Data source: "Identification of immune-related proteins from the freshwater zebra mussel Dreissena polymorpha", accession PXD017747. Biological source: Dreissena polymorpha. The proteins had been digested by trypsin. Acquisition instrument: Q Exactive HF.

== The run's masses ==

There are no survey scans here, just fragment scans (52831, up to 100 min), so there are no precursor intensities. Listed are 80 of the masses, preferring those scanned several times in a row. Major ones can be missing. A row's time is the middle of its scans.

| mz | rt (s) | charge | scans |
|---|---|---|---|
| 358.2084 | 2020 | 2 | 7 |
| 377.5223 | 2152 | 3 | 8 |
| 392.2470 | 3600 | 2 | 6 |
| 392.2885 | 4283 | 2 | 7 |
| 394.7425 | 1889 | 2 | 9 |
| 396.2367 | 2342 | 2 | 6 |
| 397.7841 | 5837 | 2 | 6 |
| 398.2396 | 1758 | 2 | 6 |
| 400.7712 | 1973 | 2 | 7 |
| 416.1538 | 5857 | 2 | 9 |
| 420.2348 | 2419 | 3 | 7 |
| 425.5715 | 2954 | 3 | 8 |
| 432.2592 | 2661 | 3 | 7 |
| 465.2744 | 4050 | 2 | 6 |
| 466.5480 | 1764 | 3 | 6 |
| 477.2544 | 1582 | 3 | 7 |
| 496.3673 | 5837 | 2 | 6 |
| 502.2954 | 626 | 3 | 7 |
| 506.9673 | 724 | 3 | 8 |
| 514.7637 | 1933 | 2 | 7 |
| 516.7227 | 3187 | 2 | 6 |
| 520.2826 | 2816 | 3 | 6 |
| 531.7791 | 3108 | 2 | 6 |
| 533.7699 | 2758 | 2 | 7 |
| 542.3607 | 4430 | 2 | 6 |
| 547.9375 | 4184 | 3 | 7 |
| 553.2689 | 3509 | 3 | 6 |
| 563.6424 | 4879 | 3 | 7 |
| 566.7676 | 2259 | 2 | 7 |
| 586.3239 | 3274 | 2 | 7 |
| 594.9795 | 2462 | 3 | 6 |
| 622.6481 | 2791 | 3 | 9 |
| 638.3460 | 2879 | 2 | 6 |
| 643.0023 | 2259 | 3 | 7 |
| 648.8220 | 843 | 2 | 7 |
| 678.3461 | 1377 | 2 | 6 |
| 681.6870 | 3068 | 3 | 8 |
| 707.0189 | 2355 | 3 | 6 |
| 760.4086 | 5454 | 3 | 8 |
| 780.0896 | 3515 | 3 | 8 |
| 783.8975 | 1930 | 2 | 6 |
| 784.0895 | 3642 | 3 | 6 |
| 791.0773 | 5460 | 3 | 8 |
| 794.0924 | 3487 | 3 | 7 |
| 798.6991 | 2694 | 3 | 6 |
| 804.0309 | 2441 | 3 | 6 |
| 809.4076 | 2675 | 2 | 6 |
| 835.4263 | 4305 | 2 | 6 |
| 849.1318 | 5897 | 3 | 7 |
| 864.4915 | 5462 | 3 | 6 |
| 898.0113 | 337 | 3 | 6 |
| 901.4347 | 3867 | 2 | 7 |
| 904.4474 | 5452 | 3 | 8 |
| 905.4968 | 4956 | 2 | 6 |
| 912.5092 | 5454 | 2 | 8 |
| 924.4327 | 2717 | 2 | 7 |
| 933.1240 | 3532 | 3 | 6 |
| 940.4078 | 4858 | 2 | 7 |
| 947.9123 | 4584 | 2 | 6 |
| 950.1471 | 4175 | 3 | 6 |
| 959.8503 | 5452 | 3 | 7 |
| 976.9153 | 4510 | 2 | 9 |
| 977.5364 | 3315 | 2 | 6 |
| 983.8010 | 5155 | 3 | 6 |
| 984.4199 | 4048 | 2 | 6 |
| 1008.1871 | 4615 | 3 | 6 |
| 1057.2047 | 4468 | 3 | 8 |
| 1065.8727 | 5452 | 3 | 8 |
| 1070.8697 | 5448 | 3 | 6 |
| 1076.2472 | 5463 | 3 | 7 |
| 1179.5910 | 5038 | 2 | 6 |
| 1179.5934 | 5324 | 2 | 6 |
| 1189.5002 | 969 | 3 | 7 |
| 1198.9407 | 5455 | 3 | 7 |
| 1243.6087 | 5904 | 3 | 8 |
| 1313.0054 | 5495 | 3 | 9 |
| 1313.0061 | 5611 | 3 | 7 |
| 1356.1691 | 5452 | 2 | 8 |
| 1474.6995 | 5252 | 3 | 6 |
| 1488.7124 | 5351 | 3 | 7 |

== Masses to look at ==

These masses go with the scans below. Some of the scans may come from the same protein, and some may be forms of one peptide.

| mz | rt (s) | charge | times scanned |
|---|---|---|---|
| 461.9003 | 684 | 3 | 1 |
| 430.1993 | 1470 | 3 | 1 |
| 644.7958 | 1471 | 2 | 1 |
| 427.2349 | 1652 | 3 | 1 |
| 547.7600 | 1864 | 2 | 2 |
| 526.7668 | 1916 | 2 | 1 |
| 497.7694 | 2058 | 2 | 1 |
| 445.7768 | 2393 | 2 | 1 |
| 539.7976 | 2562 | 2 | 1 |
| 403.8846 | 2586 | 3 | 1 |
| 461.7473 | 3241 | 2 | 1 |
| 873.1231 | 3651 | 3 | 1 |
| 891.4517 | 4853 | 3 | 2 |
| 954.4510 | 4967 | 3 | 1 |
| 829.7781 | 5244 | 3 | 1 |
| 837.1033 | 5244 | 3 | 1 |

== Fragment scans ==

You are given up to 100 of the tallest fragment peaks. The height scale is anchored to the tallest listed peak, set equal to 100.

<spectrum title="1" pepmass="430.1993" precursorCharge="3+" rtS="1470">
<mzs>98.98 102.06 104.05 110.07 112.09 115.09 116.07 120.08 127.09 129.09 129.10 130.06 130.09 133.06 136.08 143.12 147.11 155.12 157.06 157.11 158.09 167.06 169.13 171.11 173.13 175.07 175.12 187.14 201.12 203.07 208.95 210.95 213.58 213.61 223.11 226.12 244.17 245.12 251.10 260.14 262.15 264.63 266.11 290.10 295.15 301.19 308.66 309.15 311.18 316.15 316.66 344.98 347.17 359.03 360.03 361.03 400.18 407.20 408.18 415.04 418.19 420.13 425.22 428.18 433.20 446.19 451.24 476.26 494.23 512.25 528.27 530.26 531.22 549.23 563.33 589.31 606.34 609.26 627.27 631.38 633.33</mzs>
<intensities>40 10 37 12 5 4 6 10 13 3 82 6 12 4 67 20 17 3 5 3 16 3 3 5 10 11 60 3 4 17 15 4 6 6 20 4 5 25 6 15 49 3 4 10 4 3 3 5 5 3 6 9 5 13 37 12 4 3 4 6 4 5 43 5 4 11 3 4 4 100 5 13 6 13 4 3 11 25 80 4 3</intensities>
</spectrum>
Labelled peaks: 104.05 = immonium M; 112.09 = immonium R-NH3; 136.08 = immonium Y; 157.11 = y1-H2O; 158.09 = y1-NH3; 173.13 = internal SL-CO; 175.07 = internal SD-CO; 175.12 = y1; 201.12 = internal SL; 203.07 = internal SD; 223.11 = internal SY-CO; 245.12 = y2-NH3; 251.10 = internal SY; 260.14 = b2; 262.15 = y2; 266.11 = b5-H2O++; 290.10 = internal SDS; 316.15 = internal DSL; 347.17 = b3; 407.20 = y3-H2O; 408.18 = y3-NH3; 418.19 = internal KSDS; 425.22 = y3; 494.23 = y4-H2O; 512.25 = y4; 531.22 = b5-H2O; 549.23 = b5; 609.26 = y5-H2O; 627.27 = y5
Best candidate: MKSDSLDSYSR
P(correct): 98%
Lower-ranked matches: none found
From: glutathione transferase (DPMN_000426, A0A9D4MI44)

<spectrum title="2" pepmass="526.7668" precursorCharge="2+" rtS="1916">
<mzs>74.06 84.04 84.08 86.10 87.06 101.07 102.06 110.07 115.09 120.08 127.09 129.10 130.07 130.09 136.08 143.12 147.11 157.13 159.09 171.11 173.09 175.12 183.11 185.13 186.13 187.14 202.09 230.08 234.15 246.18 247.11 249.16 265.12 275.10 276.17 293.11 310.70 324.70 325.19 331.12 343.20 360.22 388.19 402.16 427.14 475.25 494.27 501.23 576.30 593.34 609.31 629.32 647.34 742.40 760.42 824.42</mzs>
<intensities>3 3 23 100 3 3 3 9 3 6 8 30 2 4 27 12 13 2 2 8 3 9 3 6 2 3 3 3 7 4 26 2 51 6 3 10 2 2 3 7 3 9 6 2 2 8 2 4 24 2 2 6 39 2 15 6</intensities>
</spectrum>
Labelled peaks: 74.06 = immonium T; 84.04 = immonium E-H2O; 84.08 = immonium K-NH3; 86.10 = immonium L/I; 87.06 = immonium N; 102.06 = a1; 129.10 = y1-H2O; 130.09 = y1-NH3; 136.08 = immonium Y; 147.11 = y1; 157.13 = internal LA-CO; 173.09 = internal AT; 185.13 = internal LA; 230.08 = internal DN; 246.18 = y2; 265.12 = a2; 275.10 = b2-H2O; 293.11 = b2; 331.12 = internal TDN; 343.20 = y3-NH3; 360.22 = y3; 388.19 = b3-H2O; 475.25 = y4; 576.30 = y5; 629.32 = y6-H2O; 647.34 = y6; 760.42 = y7
Best candidate: EYLATDNVK
P(correct): 99%
Lower-ranked matches: none found
From: glutathione transferase (DPMN_000426, A0A9D4MI44)

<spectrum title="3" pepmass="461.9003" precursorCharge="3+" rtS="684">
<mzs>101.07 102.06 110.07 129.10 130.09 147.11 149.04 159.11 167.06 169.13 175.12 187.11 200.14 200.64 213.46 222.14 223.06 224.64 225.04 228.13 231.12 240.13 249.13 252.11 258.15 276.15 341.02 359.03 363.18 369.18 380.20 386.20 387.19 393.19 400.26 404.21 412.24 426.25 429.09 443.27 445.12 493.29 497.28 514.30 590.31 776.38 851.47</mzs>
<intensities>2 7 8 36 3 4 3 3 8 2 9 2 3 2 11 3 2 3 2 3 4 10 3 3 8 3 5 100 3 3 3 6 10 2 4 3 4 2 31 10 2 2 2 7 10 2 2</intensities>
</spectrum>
Labelled peaks: 101.07 = immonium Q; 102.06 = immonium E; 110.07 = immonium H; 129.10 = y1-H2O; 130.09 = y1-NH3; 147.11 = y1; 249.13 = b2-NH3; 258.15 = y2-H2O; 276.15 = y2; 363.18 = b3-NH3; 380.20 = b3; 386.20 = y3-H2O; 387.19 = y3-NH3; 404.21 = y3; 493.29 = b4; 590.31 = y5; 776.38 = y7
Best candidate: KHNLDGESVQEK
P(correct): 99%
Lower-ranked matches: none found
From: glutathione transferase (DPMN_000426, A0A9D4MI44)

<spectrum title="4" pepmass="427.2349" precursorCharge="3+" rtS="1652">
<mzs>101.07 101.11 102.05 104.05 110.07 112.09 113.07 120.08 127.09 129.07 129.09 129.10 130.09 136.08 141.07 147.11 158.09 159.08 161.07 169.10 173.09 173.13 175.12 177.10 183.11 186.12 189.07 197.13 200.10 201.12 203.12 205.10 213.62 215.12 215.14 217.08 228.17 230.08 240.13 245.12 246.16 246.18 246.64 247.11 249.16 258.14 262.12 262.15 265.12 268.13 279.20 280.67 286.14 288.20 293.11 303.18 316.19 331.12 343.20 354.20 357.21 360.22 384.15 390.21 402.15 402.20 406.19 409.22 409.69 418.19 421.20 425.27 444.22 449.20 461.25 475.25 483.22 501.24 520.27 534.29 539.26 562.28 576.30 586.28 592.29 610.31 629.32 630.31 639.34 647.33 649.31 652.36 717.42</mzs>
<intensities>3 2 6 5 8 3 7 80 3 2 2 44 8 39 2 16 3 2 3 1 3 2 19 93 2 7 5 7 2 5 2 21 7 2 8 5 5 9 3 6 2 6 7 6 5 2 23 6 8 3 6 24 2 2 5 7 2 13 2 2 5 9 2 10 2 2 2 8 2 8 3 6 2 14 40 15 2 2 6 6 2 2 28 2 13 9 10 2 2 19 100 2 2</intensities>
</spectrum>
Relative to scan 2, this peptide measures about 227.16 Da heavier. The peaks in common include that scan's y1, y2, y3, y4, y5 and y6. Shifted by that mass: that scan's b2 to 520.27 (b4 here).
Labelled peaks: 101.11 = immonium K; 102.05 = immonium E; 129.10 = y1-H2O; 130.09 = y1-NH3; 136.08 = immonium Y; 147.11 = y1; 228.17 = b2; 246.18 = y2; 343.20 = y3-NH3; 357.21 = b3; 360.22 = y3; 475.25 = y4; 520.27 = b4; 576.30 = y5; 629.32 = y6-H2O; 630.31 = y6-NH3; 647.33 = y6
Best candidate: VKEYLATDNVK
P(correct): 99%
Lower-ranked matches: none found
From: glutathione transferase (DPMN_000426, A0A9D4MI44)
Probably co-isolated: GFGMAQSR/2 at m/z 427.20, with 175.12 = y1; 205.10 = b2; 262.12 = b3; 262.15 = y2; 390.21 = y3; 461.25 = y4; 592.29 = y5; 649.31 = y6

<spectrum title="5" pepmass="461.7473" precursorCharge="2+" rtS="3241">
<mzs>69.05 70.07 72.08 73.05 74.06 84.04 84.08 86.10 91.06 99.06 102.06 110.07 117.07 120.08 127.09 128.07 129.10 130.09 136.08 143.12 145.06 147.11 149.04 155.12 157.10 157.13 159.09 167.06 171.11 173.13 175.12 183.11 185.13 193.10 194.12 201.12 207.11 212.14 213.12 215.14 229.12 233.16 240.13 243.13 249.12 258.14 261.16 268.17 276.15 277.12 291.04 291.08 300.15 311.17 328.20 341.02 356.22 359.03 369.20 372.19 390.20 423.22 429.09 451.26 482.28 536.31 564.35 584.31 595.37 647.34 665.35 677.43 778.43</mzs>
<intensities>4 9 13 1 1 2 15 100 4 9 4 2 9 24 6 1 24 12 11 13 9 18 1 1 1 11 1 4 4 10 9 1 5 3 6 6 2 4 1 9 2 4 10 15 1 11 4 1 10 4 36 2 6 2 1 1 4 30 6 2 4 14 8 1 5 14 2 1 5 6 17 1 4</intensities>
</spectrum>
Labelled peaks: 84.04 = immonium E-H2O; 84.08 = immonium K-NH3; 86.10 = immonium L/I; 102.06 = immonium E; 117.07 = a2; 120.08 = immonium F; 129.10 = y1-H2O; 130.09 = y1-NH3; 145.06 = b2; 147.11 = y1; 173.13 = internal SL-CO; 183.11 = internal SL-H2O; 201.12 = internal SL; 215.14 = internal LE-CO; 233.16 = internal LF-CO; 240.13 = b3-H2O; 243.13 = internal LE; 249.12 = internal FE-CO; 258.14 = b3; 261.16 = internal LF; 276.15 = y2; 277.12 = internal FE; 356.22 = internal LEL; 372.19 = internal ELF-H2O; 390.20 = internal ELF; 423.22 = y3; 536.31 = y4; 647.34 = b6; 665.35 = y5; 778.43 = y6
Best candidate: GSLELFEK
P(correct): 99%
Lower-ranked matches: none found
From: glutathione transferase (DPMN_000426, A0A9D4MI44)

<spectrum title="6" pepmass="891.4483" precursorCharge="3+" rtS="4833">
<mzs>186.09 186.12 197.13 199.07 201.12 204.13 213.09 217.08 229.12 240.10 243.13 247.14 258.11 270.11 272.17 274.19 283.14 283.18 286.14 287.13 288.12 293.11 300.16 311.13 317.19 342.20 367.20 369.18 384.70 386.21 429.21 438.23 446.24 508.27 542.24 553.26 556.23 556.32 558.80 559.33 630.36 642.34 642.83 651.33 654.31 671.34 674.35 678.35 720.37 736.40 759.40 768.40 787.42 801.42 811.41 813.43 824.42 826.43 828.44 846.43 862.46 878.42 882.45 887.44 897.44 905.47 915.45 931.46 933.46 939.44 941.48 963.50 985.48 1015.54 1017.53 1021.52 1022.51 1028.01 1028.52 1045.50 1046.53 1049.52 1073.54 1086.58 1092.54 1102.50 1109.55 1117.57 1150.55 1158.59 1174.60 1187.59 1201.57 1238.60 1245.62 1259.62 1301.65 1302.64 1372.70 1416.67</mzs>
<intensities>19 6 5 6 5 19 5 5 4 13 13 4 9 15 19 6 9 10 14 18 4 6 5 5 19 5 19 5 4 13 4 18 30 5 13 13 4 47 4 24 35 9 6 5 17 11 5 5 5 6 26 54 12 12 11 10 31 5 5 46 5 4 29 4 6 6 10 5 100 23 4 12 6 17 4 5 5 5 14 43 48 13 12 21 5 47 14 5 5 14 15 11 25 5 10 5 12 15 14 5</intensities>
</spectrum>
Labelled peaks: 186.09 = b2; 186.12 = y2-H2O; 204.13 = y2; 270.11 = b3-NH3; 286.14 = internal DAV; 287.13 = b3; 288.12 = internal TDA; 342.20 = internal VEL; 367.20 = y3; 438.23 = y4; 446.24 = internal PYGK; 553.26 = y5; 642.34 = b12-H2O++; 642.83 = b12-NH3++; 654.31 = y6; 674.35 = internal PYGKVE; 678.35 = b13-NH3++; 813.43 = b8-H2O; 824.42 = y8; 939.44 = y9; 1102.50 = y10; 1109.55 = b21-NH3++; 1201.57 = y11; 1372.70 = b13
Best candidate: GQTPYGKVELLDAVVYDGLTDAYGK
P(correct): 90%
Lower-ranked matches: none found
From: acetyl-CoA C-acetyltransferase (DPMN_055698, A0A9D4CQF0)

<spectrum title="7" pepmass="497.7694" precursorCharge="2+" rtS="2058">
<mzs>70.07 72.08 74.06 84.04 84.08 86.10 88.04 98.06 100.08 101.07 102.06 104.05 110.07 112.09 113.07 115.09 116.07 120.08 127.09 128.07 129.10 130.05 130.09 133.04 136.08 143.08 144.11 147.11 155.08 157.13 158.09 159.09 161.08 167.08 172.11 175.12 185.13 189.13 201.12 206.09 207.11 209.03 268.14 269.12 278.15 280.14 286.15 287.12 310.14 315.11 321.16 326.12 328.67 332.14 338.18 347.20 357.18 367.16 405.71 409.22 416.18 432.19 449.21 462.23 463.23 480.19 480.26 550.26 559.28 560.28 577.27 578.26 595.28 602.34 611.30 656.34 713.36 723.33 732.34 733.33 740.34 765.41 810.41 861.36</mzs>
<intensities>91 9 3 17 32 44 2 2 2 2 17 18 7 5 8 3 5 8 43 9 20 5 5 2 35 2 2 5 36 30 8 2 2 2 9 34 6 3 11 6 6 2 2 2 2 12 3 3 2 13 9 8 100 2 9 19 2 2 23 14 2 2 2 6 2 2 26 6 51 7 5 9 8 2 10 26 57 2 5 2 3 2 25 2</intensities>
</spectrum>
Labelled peaks: 70.07 = immonium P; 74.06 = immonium T; 86.10 = immonium L/I; 88.04 = immonium D; 112.09 = immonium R-NH3; 127.09 = internal PG-CO; 155.08 = internal PG; 157.13 = a2; 158.09 = y1-NH3; 175.12 = y1; 185.13 = b2; 280.14 = y5++; 310.14 = internal PPD; 328.67 = y6++; 347.20 = y3; 357.18 = y7++; 367.16 = internal GPPD; 405.71 = y8++; 462.23 = y4; 559.28 = y5; 656.34 = y6; 713.36 = y7; 810.41 = y8
Best candidate: ALPGPPDATR
P(correct): 99%
Lower-ranked matches: none found
From: Uncharacterized protein (DPMN_084430, A0A9D3YAR3)

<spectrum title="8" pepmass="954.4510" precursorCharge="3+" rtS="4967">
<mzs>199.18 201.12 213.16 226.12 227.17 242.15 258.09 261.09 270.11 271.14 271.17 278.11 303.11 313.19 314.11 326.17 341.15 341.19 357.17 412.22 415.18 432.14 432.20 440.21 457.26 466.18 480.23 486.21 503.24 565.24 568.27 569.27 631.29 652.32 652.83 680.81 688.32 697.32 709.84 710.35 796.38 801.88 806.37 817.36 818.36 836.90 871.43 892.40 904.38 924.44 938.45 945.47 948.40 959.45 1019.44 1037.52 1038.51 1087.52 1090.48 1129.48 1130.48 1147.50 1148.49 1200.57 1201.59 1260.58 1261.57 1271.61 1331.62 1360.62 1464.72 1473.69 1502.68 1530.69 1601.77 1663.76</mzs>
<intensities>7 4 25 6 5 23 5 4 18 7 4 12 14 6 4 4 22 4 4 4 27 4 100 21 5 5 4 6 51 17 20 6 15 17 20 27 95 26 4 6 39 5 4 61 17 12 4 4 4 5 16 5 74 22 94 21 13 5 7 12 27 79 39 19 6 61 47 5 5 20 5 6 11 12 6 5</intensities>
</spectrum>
Labelled peaks: 213.16 = internal VL; 242.15 = b3; 261.09 = internal ME; 270.11 = internal PGD; 271.14 = internal GNV; 303.11 = internal MGN; 313.19 = internal LQA; 341.15 = internal PGDA; 415.18 = y3-NH3; 432.20 = y3; 440.21 = internal PGDAV; 466.18 = internal YMGN; 486.21 = y4-NH3; 503.24 = y4; 565.24 = y10-H2O++; 568.27 = internal PGDAVQ; 631.29 = y5; 688.32 = y6; 817.36 = y7; 938.45 = b10; 948.40 = y8; 1019.44 = y9; 1037.52 = b11; 1129.48 = y10-H2O; 1130.48 = y10-NH3; 1147.50 = y10; 1200.57 = b12; 1260.58 = y11; 1331.62 = b13; 1473.69 = y13; 1502.68 = b15; 1530.69 = y14; 1601.77 = b16
Best candidate: AGIPGDAVQEVYMGNVLQAMEGQAPC[+57.0215]R
P(correct): 98%
Lower-ranked matches: none found
From: acetyl-CoA C-acetyltransferase (DPMN_055698, A0A9D4CQF0)

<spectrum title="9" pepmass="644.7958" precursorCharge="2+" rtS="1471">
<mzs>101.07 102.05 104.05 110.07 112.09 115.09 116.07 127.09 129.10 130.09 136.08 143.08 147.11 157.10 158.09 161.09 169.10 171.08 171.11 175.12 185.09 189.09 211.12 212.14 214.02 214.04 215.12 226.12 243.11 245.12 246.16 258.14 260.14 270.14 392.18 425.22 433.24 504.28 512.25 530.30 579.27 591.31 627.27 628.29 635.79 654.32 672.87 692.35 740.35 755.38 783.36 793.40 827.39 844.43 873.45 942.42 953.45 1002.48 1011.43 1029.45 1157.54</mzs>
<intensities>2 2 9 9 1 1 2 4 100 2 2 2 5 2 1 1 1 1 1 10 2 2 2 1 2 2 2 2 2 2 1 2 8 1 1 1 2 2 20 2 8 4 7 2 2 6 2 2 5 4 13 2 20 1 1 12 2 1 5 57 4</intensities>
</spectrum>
The same neutral mass as scan 1, in a different charge state and at about the same time. The peaks in common include scan 1's b2, y1, y4 and y5.
Labelled peaks: 104.05 = immonium M; 112.09 = immonium R-NH3; 136.08 = immonium Y; 158.09 = y1-NH3; 175.12 = y1; 243.11 = b2-NH3; 245.12 = y2-NH3; 260.14 = b2; 512.25 = y4; 579.27 = y10++; 627.27 = y5; 635.79 = parent-H2O++; 740.35 = y6; 827.39 = y7; 942.42 = y8; 1011.43 = y9-H2O; 1029.45 = y9; 1157.54 = y10
Best candidate: MKSDSLDSYSR
P(correct): 99%
Lower-ranked matches: none found
From: glutathione transferase (DPMN_000426, A0A9D4MI44)
Probably co-isolated: ARPEAEEIGSTTTSASAQK/3 at m/z 645.32, with 147.11 = y1; 433.24 = y4; 504.28 = y5; 591.31 = y6; 654.32 = b6; 692.35 = y7; 783.36 = b7; 793.40 = y8

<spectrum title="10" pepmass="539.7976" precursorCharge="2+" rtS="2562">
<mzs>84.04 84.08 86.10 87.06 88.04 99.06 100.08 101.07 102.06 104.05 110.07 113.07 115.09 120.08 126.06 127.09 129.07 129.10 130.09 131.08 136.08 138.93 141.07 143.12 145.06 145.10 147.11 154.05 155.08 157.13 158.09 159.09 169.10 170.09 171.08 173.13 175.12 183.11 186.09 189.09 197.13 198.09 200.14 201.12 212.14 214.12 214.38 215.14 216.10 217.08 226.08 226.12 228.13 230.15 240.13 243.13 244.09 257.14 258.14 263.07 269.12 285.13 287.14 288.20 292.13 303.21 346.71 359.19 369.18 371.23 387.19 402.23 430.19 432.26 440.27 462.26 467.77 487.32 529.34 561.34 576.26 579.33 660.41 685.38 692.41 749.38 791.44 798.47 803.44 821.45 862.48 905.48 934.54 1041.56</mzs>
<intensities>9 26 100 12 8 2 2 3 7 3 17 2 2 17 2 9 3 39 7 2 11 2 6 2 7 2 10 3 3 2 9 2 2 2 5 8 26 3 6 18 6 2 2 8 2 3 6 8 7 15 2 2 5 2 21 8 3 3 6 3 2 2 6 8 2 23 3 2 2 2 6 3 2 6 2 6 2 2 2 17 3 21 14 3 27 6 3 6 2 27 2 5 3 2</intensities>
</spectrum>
Against scan 5, this peptide measures about 156.10 Da heavier. Shared peaks include scan 5's b2 and b3. Moved by the same mass: scan 5's y1 to 303.21 (y2 here), y2 to 432.26 (y3 here), y3 to 579.33 (y4 here), y4 to 692.41 (y5 here), y5 to 821.45 (y6 here).
Labelled peaks: 84.04 = immonium E-H2O; 84.08 = immonium K-NH3; 86.10 = immonium L/I; 102.06 = immonium E; 120.08 = immonium F; 145.06 = b2; 158.09 = y1-NH3; 173.13 = internal SL-CO; 175.12 = y1; 183.11 = internal SL-H2O; 201.12 = internal SL; 215.14 = internal LE-CO; 230.15 = a3; 240.13 = b3-H2O; 243.13 = internal LE; 258.14 = b3; 303.21 = y2; 346.71 = y5++; 359.19 = a4; 369.18 = b4-H2O; 387.19 = b4; 402.23 = y6-H2O++; 432.26 = y3; 467.77 = y7++; 579.33 = y4; 692.41 = y5; 803.44 = y6-H2O; 821.45 = y6; 934.54 = y7
Best candidate: GSLELFEKR
P(correct): 99%
Lower-ranked matches: none found
From: glutathione transferase (DPMN_000426, A0A9D4MI44)

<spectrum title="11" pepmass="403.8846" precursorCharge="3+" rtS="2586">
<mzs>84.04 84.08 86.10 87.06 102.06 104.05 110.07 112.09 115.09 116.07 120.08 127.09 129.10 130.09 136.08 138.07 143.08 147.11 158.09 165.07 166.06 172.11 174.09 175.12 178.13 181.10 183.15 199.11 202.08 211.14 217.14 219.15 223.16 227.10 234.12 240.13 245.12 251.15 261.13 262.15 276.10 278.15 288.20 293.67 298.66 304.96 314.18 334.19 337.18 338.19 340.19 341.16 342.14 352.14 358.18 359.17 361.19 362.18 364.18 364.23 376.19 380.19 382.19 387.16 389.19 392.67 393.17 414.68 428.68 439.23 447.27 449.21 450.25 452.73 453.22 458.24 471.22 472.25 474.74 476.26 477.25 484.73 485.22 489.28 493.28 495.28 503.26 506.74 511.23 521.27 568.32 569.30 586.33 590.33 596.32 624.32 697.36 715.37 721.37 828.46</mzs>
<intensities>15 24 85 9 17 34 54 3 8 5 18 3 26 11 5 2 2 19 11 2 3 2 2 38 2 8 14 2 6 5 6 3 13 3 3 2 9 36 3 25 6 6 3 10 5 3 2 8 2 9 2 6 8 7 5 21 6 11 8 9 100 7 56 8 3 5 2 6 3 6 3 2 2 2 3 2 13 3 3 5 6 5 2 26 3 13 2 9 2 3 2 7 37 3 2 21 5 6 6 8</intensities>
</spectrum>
Labelled peaks: 84.04 = immonium E-H2O; 86.10 = immonium L/I; 87.06 = immonium N; 102.06 = immonium E; 104.05 = immonium M; 110.07 = immonium H; 112.09 = immonium R-NH3; 158.09 = y1-NH3; 174.09 = internal NS-CO; 175.12 = y1; 183.15 = internal PL-CO; 199.11 = internal EP-CO; 202.08 = internal NS; 211.14 = internal PL; 217.14 = a2; 223.16 = internal LH-CO; 227.10 = internal EP; 245.12 = y2-NH3; 251.15 = internal LH; 262.15 = y2; 293.67 = y5++; 340.19 = internal IEP; 358.18 = y3-H2O; 359.17 = y3-NH3; 361.19 = b6++; 364.18 = b3-H2O; 364.23 = internal LHI; 376.19 = y3; 382.19 = b3; 472.25 = y4-NH3; 477.25 = internal HIEP; 489.28 = y4; 493.28 = internal LHIE; 495.28 = b4; 568.32 = y5-H2O; 569.30 = y5-NH3; 586.33 = y5; 624.32 = b5; 697.36 = y6-H2O; 715.37 = y6; 721.37 = b6; 828.46 = y7
Best candidate: MLHIEPLNSR
P(correct): 99%
Lower-ranked matches: none found
From: Uncharacterized protein (DPMN_084430, A0A9D3YAR3)

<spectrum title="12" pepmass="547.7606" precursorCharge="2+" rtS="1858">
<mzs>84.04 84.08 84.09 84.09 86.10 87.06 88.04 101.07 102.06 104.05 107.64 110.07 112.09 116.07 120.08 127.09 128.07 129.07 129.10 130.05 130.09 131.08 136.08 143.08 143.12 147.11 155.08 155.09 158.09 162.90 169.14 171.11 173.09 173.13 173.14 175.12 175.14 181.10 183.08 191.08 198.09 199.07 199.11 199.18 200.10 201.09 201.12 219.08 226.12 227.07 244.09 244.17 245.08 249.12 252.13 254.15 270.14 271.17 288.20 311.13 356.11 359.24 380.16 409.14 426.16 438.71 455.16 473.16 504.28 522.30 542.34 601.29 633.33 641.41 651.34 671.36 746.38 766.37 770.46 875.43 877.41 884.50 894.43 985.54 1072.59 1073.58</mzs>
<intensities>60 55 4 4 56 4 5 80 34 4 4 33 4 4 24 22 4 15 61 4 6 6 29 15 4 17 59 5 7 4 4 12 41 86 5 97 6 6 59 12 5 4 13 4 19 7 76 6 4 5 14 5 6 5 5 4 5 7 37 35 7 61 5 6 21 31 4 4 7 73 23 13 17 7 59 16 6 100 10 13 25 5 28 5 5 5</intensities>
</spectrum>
Labelled peaks: 84.04 = immonium E-H2O; 86.10 = immonium L/I; 88.04 = immonium D; 101.07 = immonium Q; 102.06 = a1; 112.09 = immonium R-NH3; 136.08 = immonium Y; 158.09 = y1-NH3; 173.09 = a2; 175.12 = y1; 183.08 = b2-H2O; 200.10 = internal AQ; 201.09 = b2; 227.07 = internal DE-H2O; 244.09 = internal QD; 245.08 = internal DE; 271.17 = y2-NH3; 288.20 = y2; 311.13 = b3-H2O; 359.24 = y3; 426.16 = b4-H2O; 438.71 = y7-H2O++; 522.30 = y4; 633.33 = y5-H2O; 651.34 = y5; 766.37 = y6; 877.41 = y7-NH3; 894.43 = y7
Best candidate: EAQDEYAIR
P(correct): 99%
Lower-ranked matches: none found
From: acetyl-CoA C-acetyltransferase (DPMN_055698, A0A9D4CQF0)

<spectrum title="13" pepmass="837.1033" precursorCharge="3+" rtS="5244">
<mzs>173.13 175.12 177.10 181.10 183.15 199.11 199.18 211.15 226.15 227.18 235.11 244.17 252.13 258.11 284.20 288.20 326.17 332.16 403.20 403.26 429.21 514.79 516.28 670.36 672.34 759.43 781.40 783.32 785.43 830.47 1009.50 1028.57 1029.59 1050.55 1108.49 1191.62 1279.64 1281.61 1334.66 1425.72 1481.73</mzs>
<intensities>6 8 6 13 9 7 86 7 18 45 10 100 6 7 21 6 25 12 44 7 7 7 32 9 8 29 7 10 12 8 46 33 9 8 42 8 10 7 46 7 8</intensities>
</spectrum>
Labelled peaks: 181.10 = internal PT-H2O; 183.15 = internal PI-CO; 199.11 = internal PT; 199.18 = a2; 211.15 = internal PI; 226.15 = y2-H2O; 227.18 = b2; 235.11 = internal AY; 244.17 = y2; 284.20 = b3; 326.17 = internal IDP; 332.16 = internal PAY; 403.20 = internal APAY; 514.79 = y10++; 516.28 = internal PAYAI; 759.43 = y7; 781.40 = b8; 830.47 = y8; 1009.50 = b10; 1028.57 = y10; 1334.66 = b13; 1481.73 = b14
Best candidate: ILGFADAAIDPIDFPTAPAYAIPK with a sodium ion in place of a proton (+21.982 Da); the site is not settled
P(correct): 40%
Lower-ranked matches: something else, 60%
From: acetyl-CoA C-acetyltransferase (DPMN_055698, A0A9D4CQF0), if the peptide is right

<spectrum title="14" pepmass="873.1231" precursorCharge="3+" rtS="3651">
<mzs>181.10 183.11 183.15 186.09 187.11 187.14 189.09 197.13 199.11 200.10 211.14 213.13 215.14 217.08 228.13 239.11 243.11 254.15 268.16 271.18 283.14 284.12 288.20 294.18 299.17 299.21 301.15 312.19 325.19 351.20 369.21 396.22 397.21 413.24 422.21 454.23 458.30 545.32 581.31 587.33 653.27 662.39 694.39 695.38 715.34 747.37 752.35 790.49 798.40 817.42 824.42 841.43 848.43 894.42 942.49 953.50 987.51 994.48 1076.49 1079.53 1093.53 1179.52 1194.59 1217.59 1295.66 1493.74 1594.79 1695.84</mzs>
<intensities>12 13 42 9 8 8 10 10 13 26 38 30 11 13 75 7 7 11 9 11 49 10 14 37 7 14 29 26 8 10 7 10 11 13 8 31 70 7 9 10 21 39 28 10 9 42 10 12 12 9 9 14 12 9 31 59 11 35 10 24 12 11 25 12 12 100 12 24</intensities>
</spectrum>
Labelled peaks: 181.10 = internal TP-H2O; 183.15 = internal LP-CO; 186.09 = internal GAG; 187.14 = internal TL-CO; 197.13 = internal TL-H2O; 199.11 = internal TP; 200.10 = b2; 211.14 = internal LP; 215.14 = internal TL; 268.16 = internal GLP; 283.14 = b3-H2O; 284.12 = b3-NH3; 294.18 = internal PIT-H2O; 299.17 = internal LGAG; 301.15 = b3; 312.19 = internal PIT; 396.22 = b4-H2O; 397.21 = b4-NH3; 413.24 = internal PITT; 422.21 = y4; 454.23 = b5-NH3; 581.31 = b7-H2O; 653.27 = y6; 694.39 = b8-H2O; 695.38 = b8-NH3; 747.37 = y14++; 752.35 = y7; 848.43 = y16++; 953.50 = y18++; 994.48 = y9; 1093.53 = y10; 1194.59 = y11; 1295.66 = y12; 1493.74 = y14; 1594.79 = y15; 1695.84 = y16
Best candidate: QATLGAGLPITTPTTTVNKVC[+57.0215]ASGMK
P(correct): 90%
Lower-ranked matches: none found
From: acetyl-CoA C-acetyltransferase (DPMN_055698, A0A9D4CQF0)

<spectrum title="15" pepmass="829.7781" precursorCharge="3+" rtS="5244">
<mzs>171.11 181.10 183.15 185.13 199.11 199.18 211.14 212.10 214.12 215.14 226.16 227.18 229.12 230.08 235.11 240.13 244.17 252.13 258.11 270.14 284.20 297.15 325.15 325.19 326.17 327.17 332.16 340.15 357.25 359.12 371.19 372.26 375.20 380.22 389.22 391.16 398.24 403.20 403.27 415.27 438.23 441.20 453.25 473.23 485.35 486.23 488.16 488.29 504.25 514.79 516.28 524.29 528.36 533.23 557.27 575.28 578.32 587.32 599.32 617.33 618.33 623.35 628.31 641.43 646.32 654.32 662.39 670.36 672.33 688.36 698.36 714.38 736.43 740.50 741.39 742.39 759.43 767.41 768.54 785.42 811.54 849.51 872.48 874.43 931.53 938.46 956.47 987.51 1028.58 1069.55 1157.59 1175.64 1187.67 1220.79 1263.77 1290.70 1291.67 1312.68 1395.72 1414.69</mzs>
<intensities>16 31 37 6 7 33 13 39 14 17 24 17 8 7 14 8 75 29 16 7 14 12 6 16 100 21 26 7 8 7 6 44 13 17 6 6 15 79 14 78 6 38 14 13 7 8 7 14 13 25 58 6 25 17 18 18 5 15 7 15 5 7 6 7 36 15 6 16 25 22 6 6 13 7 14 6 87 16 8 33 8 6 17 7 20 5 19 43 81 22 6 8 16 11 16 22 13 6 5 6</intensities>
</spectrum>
Labelled peaks: 199.18 = a2; 226.16 = y2-H2O; 227.18 = b2; 240.13 = internal APA; 244.17 = y2; 252.13 = internal PTA-H2O; 258.11 = internal ADA; 270.14 = internal PTA; 284.20 = b3; 326.17 = internal IDP; 332.16 = internal PAY; 357.25 = y3; 371.19 = internal DAAI; 380.22 = y7++; 389.22 = internal LGFA; 391.16 = internal GFAD; 403.20 = internal APAY; 438.23 = internal PTAPA; 441.20 = internal DPID; 514.79 = y10++; 516.28 = internal PAYAI; 599.32 = b6-H2O; 617.33 = b6; 662.39 = y6; 670.36 = b7-H2O; 688.36 = b7; 741.39 = b8-H2O; 742.39 = y14-NH3++; 759.43 = y7; 872.48 = b9; 931.53 = y9; 987.51 = b10; 1028.58 = y10; 1175.64 = y11; 1312.68 = b13
Best candidate: ILGFADAAIDPIDFPTAPAYAIPK
P(correct): 99%
Lower-ranked matches: none found
From: acetyl-CoA C-acetyltransferase (DPMN_055698, A0A9D4CQF0)

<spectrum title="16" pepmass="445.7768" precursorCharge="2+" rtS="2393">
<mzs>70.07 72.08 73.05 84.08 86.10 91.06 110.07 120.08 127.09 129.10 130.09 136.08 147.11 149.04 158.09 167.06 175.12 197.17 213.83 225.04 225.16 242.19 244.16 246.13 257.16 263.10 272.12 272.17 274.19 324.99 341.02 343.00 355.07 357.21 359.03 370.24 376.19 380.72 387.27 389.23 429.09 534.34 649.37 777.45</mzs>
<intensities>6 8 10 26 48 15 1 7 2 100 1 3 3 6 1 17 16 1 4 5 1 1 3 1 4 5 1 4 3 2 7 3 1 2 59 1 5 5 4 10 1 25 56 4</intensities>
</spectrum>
Labelled peaks: 72.08 = immonium V; 84.08 = immonium K-NH3; 86.10 = immonium L/I; 120.08 = immonium F; 158.09 = y1-NH3; 175.12 = y1; 225.16 = b2-NH3; 242.19 = b2; 257.16 = y2-NH3; 263.10 = internal DF; 274.19 = y2; 357.21 = b3; 370.24 = y3-NH3; 376.19 = internal DFL; 380.72 = y6-NH3++; 387.27 = y3; 389.23 = y6++; 534.34 = y4; 649.37 = y5; 777.45 = y6
Best candidate: LKDFLVR
P(correct): 99%
Lower-ranked matches: none found
From: glutathione transferase (DPMN_000426, A0A9D4MI44)

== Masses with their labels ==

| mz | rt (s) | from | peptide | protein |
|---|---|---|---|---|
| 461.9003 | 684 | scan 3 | KHNLDGESVQEK | glutathione transferase (A0A9D4MI44) |
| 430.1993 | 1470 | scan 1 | MKSDSLDSYSR | glutathione transferase (A0A9D4MI44) |
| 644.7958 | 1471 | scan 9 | MKSDSLDSYSR | glutathione transferase (A0A9D4MI44) |
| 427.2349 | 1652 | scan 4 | VKEYLATDNVK | glutathione transferase (A0A9D4MI44) |
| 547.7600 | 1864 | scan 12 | EAQDEYAIR | acetyl-CoA C-acetyltransferase (A0A9D4CQF0) |
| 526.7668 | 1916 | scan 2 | EYLATDNVK | glutathione transferase (A0A9D4MI44) |
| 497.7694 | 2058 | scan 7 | ALPGPPDATR | Uncharacterized protein (A0A9D3YAR3) |
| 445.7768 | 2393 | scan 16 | LKDFLVR | glutathione transferase (A0A9D4MI44) |
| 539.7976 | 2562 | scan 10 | GSLELFEKR | glutathione transferase (A0A9D4MI44) |
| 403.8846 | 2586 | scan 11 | MLHIEPLNSR | Uncharacterized protein (A0A9D3YAR3) |
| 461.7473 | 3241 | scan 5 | GSLELFEK | glutathione transferase (A0A9D4MI44) |
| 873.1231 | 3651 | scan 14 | QATLGAGLPITTPTTTVNKVC[+57.0215]ASGMK | acetyl-CoA C-acetyltransferase (A0A9D4CQF0) |
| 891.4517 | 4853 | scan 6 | GQTPYGKVELLDAVVYDGLTDAYGK | acetyl-CoA C-acetyltransferase (A0A9D4CQF0) |
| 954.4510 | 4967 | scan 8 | AGIPGDAVQEVYMGNVLQAMEGQAPC[+57.0215]R | acetyl-CoA C-acetyltransferase (A0A9D4CQF0) |
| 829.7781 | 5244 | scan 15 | ILGFADAAIDPIDFPTAPAYAIPK | acetyl-CoA C-acetyltransferase (A0A9D4CQF0) |
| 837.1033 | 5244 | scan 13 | ILGFADAAIDPIDFPTAPAYAIPK plus a sodium ion in place of a proton (+21.982 Da), site not determined (only a guess) | acetyl-CoA C-acetyltransferase (A0A9D4CQF0), if the peptide is right |

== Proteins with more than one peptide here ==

- Scans 1, 2, 3, 4, 5, 9, 10 and 16: 7 peptides of glutathione transferase (DPMN_000426, A0A9D4MI44). These scans cover residues 57-68, 107-115, 144-161 and 168-178 of its 190 residues.
- Scans 6, 8, 12, 14 and 15: 5 peptides of acetyl-CoA C-acetyltransferase (DPMN_055698, A0A9D4CQF0). These scans cover residues 68-120, 155-179, 198-206 and 300-323 of its 415 residues. Scan 13 may belong here too.
- Scans 7 and 11: 2 peptides of Uncharacterized protein (DPMN_084430, A0A9D3YAR3). These scans cover residues 51-60 and 120-129 of its 182 residues.